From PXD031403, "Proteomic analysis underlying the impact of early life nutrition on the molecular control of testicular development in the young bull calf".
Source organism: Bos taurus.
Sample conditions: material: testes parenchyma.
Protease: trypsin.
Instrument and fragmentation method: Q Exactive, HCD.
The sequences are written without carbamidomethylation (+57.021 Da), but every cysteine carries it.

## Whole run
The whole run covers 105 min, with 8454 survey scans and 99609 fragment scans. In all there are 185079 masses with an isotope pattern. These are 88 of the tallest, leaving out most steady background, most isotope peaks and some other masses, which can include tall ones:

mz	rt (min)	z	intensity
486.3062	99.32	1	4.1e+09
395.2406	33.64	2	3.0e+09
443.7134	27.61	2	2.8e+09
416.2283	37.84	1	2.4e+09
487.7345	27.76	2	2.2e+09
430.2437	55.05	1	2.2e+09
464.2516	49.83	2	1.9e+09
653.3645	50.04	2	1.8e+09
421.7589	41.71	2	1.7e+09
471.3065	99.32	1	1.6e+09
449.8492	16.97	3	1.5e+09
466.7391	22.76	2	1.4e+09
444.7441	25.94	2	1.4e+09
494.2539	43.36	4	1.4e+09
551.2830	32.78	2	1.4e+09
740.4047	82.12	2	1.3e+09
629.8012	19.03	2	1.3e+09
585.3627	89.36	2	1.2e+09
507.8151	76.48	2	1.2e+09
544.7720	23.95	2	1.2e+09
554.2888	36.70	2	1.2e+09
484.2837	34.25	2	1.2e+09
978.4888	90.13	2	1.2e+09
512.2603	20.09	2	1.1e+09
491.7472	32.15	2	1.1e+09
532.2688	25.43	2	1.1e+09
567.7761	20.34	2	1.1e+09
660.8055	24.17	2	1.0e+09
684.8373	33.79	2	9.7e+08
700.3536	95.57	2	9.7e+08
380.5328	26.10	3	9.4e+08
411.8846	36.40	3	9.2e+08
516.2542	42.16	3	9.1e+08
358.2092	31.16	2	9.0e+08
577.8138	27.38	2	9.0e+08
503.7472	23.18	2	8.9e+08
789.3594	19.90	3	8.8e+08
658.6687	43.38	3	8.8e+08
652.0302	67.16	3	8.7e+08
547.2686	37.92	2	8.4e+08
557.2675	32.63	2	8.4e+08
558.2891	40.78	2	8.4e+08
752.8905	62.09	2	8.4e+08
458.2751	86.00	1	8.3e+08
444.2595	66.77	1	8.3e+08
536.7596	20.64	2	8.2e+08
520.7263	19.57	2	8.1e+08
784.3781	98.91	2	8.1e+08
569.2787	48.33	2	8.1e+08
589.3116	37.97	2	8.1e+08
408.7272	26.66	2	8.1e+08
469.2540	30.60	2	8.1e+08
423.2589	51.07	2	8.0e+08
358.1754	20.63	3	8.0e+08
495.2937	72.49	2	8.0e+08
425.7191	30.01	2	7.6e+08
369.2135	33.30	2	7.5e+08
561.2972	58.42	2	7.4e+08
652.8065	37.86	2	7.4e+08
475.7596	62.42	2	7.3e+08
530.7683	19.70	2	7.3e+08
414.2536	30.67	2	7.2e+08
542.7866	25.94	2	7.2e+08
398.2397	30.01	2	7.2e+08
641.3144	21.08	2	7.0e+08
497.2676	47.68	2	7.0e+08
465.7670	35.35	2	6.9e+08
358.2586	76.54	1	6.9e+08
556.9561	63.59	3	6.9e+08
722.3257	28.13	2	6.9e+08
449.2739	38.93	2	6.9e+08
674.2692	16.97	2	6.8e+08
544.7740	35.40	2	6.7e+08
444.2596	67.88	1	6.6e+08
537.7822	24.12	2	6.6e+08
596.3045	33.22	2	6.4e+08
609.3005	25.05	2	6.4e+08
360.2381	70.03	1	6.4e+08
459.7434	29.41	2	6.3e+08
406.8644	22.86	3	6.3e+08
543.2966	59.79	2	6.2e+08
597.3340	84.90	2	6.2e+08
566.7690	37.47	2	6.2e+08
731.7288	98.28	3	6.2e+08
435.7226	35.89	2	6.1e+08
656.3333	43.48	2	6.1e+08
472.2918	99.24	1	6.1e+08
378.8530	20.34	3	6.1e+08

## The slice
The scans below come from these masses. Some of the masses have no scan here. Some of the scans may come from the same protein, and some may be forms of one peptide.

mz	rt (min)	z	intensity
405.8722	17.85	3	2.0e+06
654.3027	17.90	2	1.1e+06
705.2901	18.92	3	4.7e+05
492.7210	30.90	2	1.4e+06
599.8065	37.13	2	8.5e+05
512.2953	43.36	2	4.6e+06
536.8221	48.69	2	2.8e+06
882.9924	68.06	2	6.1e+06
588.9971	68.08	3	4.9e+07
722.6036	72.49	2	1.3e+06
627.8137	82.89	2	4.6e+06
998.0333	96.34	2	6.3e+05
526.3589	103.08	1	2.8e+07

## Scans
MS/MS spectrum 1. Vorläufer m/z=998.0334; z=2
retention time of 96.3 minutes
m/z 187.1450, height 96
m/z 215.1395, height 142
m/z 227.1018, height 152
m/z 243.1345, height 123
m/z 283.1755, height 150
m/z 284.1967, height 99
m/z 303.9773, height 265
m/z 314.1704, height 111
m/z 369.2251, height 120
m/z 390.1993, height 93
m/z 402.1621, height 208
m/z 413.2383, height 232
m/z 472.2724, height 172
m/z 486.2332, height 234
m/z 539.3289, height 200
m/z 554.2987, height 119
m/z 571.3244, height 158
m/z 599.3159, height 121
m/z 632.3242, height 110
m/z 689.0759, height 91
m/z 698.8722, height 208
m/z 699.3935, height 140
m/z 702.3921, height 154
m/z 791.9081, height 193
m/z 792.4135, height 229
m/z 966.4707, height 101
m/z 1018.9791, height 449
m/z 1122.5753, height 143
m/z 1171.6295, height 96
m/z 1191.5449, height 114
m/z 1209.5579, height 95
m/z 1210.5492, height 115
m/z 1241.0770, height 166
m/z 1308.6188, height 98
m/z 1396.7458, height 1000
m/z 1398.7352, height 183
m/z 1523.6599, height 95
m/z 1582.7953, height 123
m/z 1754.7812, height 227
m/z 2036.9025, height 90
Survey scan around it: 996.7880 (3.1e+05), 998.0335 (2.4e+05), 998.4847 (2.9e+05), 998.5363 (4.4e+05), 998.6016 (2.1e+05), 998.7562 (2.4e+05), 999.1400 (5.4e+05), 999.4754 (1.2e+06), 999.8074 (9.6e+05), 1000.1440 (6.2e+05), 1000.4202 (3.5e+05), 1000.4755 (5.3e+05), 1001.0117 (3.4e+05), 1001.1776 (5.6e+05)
Candidate: VAIEWPGANAQLLEIDQK (0.90)
Protein: Engulfment and cell motility protein 2 (ELMO2, A4FUD6)
Fragment assignments: y3 at 390.1993; y5 at 632.3242; y10 at 1171.6295; y13 at 1396.7458; y13^2 at 698.8722; y14^2 at 791.9081; b3 at 284.1967; b4 at 413.2383; b5 at 599.3159; a5 at 571.3244; int. AIE at 314.1704; y14^2 M+1 at 792.4135

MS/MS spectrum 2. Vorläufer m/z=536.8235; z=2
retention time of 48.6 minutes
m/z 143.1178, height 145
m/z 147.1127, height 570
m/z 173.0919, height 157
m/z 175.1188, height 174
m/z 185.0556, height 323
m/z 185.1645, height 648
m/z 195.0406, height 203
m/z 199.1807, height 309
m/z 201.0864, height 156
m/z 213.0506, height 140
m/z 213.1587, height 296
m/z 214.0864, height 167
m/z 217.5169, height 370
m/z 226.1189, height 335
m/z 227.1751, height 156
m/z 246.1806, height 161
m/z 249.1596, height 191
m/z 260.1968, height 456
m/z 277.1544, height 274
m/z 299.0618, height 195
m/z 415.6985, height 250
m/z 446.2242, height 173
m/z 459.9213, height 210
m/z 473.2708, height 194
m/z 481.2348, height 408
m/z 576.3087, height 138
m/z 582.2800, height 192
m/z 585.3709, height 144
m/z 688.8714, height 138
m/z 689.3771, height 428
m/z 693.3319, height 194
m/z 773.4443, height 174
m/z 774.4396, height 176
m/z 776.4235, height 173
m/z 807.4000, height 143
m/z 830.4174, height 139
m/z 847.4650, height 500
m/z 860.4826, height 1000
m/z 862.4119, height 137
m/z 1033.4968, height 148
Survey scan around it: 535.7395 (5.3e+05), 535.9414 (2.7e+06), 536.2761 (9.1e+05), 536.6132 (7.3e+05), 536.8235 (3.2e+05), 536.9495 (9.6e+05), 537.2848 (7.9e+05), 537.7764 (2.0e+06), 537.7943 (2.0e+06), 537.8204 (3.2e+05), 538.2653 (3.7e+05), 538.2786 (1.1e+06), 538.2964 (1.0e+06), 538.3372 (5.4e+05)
Candidate: VLSSTTVLPR (0.90)
Protein: Paralemmin-1 (PALM, F1N3Q4)
Fragment assignments: y1 at 175.1188; y5 at 585.3709; y7 at 773.4443; y8 at 860.4826; b2 at 213.1587; a2 at 185.1645

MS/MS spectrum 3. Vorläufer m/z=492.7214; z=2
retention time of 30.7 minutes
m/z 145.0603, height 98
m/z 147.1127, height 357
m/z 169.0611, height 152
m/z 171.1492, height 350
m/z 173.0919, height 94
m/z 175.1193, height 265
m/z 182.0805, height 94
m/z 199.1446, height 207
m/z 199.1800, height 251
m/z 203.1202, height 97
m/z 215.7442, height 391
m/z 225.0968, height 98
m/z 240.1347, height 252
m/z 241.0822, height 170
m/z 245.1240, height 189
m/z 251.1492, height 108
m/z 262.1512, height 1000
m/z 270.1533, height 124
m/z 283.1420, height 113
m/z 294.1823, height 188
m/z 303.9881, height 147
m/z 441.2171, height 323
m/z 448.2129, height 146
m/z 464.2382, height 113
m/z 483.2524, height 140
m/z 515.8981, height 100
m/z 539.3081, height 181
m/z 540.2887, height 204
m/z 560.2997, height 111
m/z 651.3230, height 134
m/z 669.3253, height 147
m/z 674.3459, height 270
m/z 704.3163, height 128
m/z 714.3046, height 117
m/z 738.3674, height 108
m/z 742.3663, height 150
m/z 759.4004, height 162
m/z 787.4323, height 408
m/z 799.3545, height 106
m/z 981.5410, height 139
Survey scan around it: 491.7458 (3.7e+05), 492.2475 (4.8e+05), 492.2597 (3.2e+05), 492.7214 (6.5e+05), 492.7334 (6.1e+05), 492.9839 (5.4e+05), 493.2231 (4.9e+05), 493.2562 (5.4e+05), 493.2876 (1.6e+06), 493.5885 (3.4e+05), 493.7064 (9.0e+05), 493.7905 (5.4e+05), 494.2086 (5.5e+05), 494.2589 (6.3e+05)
Candidate: EGEEVM(+15.99)FK (0.99)
Protein: Cytoplasmic dynein 1 heavy chain 1 (DYNC1H1, E1BDX8)
Fragment assignments: y1 at 147.1127; y2 at 294.1823; y3 at 441.2171; y4 at 540.2887; y5 at 669.3253; y5-18 at 651.3230; b2-18 at 169.0611

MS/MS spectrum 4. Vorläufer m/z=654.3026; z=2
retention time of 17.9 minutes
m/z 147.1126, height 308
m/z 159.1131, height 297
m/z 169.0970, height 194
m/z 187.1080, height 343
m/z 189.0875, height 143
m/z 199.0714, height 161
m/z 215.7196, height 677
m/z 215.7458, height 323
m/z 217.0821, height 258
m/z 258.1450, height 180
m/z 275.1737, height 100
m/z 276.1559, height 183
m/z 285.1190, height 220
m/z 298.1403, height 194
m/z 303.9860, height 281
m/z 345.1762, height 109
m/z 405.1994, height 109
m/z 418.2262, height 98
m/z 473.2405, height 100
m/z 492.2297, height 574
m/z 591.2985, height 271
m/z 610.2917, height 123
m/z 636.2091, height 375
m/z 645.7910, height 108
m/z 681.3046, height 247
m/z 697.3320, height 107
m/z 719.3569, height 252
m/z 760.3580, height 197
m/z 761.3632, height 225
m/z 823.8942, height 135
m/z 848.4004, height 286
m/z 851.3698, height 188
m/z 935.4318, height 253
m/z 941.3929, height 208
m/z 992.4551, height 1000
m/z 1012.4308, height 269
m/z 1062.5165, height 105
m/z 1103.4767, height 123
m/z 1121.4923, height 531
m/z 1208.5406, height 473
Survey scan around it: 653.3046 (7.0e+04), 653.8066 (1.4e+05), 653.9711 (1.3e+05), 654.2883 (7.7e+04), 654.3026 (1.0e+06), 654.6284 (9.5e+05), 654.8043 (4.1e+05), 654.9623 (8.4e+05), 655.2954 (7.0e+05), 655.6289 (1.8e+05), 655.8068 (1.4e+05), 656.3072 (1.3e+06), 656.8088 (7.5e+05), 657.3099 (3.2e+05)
Candidate: VSEGSEQVSEEK (0.99)
Protein: Zinc finger E-box-binding homeobox 1 (ZEB1, F1N264)
Fragment assignments: y1 at 147.1126; y2 at 276.1559; y3 at 405.1994; y4 at 492.2297; y5 at 591.2985; y6 at 719.3569; y7 at 848.4004; y8 at 935.4318; y9 at 992.4551; y10 at 1121.4923; b2 at 187.1080; y2-18 at 258.1450; y10-18 at 1103.4767; b2-18 at 169.0970; b3-18 at 298.1403; a2 at 159.1131; precursor-17^2 at 645.7910; int. SE-28 at 189.0875; int. SE-18 at 199.0714; int. SE at 217.0821

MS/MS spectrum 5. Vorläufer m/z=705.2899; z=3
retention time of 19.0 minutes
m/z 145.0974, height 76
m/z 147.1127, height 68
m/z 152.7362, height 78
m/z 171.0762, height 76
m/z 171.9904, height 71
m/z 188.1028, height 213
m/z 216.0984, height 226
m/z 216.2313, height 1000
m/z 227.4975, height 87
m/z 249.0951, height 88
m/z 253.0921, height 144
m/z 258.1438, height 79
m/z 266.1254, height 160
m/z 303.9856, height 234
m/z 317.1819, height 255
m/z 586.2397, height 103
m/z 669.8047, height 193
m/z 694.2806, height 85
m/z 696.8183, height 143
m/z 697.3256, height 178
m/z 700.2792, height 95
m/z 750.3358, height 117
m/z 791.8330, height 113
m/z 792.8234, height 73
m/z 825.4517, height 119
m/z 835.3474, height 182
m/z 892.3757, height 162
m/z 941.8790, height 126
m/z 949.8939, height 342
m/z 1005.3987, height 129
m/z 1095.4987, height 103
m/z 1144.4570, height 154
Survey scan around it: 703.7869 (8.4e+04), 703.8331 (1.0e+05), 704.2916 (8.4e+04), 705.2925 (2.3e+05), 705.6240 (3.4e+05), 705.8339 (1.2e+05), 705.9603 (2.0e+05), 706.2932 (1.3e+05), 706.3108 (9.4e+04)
Candidate: NTDNSEDSRTEDSCNLEK (0.90)
Protein: Protein polybromo-1 (PBRM1, A0A3Q1LHD2)
Fragment assignments: y1 at 147.1127; y6 at 750.3358; y11^2 at 669.8047; y13^2 at 791.8330; y14^2 at 835.3474; y15^2 at 892.3757; y16^2 at 949.8939; b2 at 216.0984; y2-18 at 258.1438; a2 at 188.1028

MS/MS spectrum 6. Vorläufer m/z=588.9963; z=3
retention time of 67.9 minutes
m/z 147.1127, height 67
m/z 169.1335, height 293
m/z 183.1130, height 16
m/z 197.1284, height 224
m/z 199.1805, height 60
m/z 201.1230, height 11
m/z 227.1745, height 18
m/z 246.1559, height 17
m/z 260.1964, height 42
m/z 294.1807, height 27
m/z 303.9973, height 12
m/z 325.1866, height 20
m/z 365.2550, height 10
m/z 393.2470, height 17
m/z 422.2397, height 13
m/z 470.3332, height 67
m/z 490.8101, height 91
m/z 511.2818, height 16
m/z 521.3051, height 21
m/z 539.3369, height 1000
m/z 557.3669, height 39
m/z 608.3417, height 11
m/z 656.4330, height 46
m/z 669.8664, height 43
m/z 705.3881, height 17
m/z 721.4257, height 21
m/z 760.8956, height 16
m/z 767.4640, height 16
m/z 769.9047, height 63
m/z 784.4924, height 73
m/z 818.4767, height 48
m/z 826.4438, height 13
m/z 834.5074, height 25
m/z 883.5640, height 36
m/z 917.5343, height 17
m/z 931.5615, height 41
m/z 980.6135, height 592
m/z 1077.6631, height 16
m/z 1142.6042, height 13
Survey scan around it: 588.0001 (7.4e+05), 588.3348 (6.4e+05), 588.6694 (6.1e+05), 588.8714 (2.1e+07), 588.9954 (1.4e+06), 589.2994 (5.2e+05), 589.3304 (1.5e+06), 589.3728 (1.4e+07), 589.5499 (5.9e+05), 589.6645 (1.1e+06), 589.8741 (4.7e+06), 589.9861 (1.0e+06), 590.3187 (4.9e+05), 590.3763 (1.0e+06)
Candidate: IIEAPVPEREIEEIK (0.90)
Protein: High mobility group nucleosome binding domain 5 (HMGN5, A0A3Q1LWS9)
Fragment assignments: y1 at 147.1127; y2 at 260.1964; y9 at 1142.6042; y11^2 at 669.8664; y12^2 at 705.3881; y13^2 at 769.9047; y14^2 at 826.4438; b2 at 227.1745; y13-18^2 at 760.8956; a2 at 199.1805
Looks chimeric with: VPPVQVSPLIK, 2+, precursor 588.87. Ions: b2 at 197.1284; b3 at 294.1807; b4 at 393.2470; y4 at 470.3332; b5 at 521.3051; y5 at 557.3669; y6 at 656.4330; y7 at 784.4924; y8 at 883.5640; y9 at 980.6135; y10 at 1077.6631

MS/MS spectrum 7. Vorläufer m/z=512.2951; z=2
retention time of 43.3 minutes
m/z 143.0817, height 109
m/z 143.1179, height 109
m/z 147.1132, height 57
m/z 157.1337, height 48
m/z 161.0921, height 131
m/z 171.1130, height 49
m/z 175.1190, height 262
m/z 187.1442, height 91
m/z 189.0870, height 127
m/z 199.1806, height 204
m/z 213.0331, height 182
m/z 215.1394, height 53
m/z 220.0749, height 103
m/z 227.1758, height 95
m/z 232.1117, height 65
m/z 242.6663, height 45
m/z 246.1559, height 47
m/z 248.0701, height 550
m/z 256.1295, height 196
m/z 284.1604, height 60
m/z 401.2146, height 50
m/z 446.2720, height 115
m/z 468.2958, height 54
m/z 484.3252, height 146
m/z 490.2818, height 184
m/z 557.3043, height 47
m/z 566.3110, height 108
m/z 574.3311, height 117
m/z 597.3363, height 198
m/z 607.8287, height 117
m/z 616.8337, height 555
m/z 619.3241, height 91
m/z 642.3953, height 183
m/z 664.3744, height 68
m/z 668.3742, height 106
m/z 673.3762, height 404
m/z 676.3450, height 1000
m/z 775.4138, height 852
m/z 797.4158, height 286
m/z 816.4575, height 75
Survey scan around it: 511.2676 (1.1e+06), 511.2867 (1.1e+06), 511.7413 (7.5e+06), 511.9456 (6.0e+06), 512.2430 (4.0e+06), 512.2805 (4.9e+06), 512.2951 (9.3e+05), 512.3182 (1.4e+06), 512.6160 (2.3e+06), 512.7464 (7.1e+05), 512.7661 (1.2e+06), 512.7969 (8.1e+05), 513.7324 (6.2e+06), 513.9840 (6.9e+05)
Candidate: IIEAPVPER (0.99)
Protein: High mobility group nucleosome binding domain 5 (HMGN5, A0A3Q1LWS9)
Fragment assignments: y1 at 175.1190; y3 at 401.2146; y5 at 597.3363; y6 at 668.3742; y7 at 797.4158; b2 at 227.1758; a2 at 199.1806
Looks chimeric with: SCVGEMLAR, 2+, precursor 511.74. Ions: y2 at 246.1559; b2 at 248.0701; y4 at 490.2818; y5 at 619.3241; y6 at 676.3450; y7 at 775.4138

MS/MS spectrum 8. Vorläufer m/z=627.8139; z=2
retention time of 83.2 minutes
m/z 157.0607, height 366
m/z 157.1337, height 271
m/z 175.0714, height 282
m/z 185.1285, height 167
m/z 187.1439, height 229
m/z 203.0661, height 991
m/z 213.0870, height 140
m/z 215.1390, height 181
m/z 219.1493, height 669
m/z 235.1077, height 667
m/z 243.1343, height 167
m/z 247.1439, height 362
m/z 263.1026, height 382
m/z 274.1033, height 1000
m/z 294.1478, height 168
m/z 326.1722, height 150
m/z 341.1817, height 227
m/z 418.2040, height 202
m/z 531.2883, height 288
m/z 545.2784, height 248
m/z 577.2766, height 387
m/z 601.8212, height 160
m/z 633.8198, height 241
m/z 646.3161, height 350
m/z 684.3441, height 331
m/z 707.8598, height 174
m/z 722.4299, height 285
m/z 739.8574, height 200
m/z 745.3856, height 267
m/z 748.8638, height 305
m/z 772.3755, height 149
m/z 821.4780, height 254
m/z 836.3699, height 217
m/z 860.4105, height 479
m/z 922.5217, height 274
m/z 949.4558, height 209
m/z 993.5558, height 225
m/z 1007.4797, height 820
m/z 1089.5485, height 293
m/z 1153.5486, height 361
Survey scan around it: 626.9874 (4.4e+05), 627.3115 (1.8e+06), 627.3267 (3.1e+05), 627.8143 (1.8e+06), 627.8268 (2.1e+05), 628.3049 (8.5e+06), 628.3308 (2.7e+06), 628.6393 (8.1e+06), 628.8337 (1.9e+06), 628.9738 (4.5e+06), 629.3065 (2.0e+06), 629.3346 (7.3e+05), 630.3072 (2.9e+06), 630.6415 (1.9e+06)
Candidate: no confident match
Part of the spectrum fits: VFFDVDIGGER, 2+, precursor 627.31. Ions: b2 at 247.1439; y4 at 418.2040; y5 at 531.2883; y6 at 646.3161; y7 at 745.3856; y8 at 860.4105; y9 at 1007.4797

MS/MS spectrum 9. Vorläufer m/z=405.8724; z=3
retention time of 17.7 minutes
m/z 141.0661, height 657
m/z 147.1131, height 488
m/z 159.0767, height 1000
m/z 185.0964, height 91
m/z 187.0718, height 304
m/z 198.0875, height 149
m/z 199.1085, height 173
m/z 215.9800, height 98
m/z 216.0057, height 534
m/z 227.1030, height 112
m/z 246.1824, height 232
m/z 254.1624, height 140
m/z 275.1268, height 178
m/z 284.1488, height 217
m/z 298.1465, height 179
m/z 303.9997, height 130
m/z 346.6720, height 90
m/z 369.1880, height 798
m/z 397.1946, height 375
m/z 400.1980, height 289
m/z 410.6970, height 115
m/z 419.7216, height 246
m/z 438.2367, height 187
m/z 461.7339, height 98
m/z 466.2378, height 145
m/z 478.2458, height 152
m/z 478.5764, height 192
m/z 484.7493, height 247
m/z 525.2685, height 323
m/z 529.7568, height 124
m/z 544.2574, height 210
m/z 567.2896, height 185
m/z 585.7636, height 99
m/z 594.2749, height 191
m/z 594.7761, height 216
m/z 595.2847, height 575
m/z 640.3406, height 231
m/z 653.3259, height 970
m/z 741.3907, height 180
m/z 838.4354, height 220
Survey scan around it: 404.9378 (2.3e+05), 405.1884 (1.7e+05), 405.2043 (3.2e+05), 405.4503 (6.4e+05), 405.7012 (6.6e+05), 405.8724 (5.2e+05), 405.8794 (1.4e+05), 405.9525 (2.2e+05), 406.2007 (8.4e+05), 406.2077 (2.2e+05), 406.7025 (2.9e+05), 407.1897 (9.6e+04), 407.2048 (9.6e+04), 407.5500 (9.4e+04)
Candidate: KAEIEHEMTK (0.60)
Protein: Protein polybromo-1 (PBRM1, A0A3Q1LHD2), if the peptide is right
Fragment assignments: y1 at 147.1131; y9^2 at 544.2574; b7-17^2 at 410.6970; precursor-17^3 at 400.1980

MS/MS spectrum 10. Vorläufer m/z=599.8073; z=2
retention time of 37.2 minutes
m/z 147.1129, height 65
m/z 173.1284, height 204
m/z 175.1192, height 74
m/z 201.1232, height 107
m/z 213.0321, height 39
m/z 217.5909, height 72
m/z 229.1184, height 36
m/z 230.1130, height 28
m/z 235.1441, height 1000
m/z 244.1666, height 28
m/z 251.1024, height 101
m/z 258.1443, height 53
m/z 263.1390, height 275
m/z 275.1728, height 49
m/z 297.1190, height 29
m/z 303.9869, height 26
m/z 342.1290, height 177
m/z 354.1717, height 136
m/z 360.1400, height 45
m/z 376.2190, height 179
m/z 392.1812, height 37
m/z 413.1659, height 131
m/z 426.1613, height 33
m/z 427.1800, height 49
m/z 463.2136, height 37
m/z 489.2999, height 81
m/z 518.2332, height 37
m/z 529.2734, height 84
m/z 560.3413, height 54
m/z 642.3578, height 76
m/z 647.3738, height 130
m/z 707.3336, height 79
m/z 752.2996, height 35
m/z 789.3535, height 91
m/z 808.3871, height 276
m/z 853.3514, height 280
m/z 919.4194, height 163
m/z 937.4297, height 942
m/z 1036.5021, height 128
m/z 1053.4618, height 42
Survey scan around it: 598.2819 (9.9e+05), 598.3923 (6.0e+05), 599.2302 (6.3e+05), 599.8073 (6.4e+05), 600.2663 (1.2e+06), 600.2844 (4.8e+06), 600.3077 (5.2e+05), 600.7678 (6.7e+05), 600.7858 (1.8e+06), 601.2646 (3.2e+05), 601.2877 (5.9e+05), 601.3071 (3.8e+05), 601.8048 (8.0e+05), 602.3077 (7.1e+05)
Candidate: EGQEILGPEAR (0.90)
Protein: Zinc finger E-box-binding homeobox 1 (ZEB1, F1N264)
Fragment assignments: y1 at 175.1192; y5 at 529.2734; y6 at 642.3578; b3-18 at 297.1190; b4-18 at 426.1613

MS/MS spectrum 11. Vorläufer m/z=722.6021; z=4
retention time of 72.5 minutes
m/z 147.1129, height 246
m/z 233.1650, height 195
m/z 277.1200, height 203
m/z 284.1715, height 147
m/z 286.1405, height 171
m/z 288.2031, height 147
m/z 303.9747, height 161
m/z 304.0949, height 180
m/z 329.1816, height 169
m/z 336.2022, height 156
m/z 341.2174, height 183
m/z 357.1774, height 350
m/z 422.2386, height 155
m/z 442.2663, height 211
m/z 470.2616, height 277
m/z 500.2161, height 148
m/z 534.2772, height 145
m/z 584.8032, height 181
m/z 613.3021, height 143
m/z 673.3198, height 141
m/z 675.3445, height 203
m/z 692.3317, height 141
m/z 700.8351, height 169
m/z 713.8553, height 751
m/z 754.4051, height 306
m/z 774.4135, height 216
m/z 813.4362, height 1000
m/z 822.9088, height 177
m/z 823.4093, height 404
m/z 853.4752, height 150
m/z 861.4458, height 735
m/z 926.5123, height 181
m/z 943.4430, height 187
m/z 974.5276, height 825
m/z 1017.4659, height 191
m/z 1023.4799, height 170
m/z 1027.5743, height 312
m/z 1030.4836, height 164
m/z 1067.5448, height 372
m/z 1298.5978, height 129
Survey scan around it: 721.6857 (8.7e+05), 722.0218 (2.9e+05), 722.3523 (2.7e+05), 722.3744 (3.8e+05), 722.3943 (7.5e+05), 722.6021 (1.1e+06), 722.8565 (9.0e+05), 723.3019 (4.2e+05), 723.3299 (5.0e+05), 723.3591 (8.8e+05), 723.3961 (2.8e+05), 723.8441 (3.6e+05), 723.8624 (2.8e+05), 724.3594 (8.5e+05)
Candidate: VVHAMDGTAEN(+0.98)GIHPLSSSEVDELIHK via the M+1 peak (0.60)
Protein: Paralemmin-1 (PALM, F1N3Q4), if the peptide is right
Fragment assignments: y1 at 147.1129; y2 at 284.1715; y6 at 754.4051; y7 at 853.4752; b3 at 336.2022; b20^2 at 1017.4659; y11-18^2 at 613.3021

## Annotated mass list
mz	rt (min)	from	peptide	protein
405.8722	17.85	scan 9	KAEIEHEMTK (uncertain)	PBRM1, if the peptide is right
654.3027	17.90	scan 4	VSEGSEQVSEEK	ZEB1
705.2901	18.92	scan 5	NTDNSEDSRTEDSCNLEK	PBRM1
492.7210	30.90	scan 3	EGEEVM(+15.99)FK	DYNC1H1
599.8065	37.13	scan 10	EGQEILGPEAR	ZEB1
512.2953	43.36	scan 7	IIEAPVPER	HMGN5
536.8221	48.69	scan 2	VLSSTTVLPR	PALM
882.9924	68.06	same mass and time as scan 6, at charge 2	IIEAPVPEREIEEIK	HMGN5
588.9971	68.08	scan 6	IIEAPVPEREIEEIK	HMGN5
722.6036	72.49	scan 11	VVHAMDGTAEN(+0.98)GIHPLSSSEVDELIHK via the M+1 peak (uncertain)	PALM, if the peptide is right
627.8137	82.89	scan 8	unknown	-
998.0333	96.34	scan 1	VAIEWPGANAQLLEIDQK	ELMO2
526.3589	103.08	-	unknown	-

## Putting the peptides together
- Scans 4 and 10: 2 peptides of Zinc finger E-box-binding homeobox 1 (ZEB1, F1N264). These scans cover residues 90-100 and 1112-1123 of its 1127 residues.
- Scans 6 and 7: 2 peptides of High mobility group nucleosome binding domain 5 (HMGN5, A0A3Q1LWS9). These scans cover residues 86-100 of its 299 residues.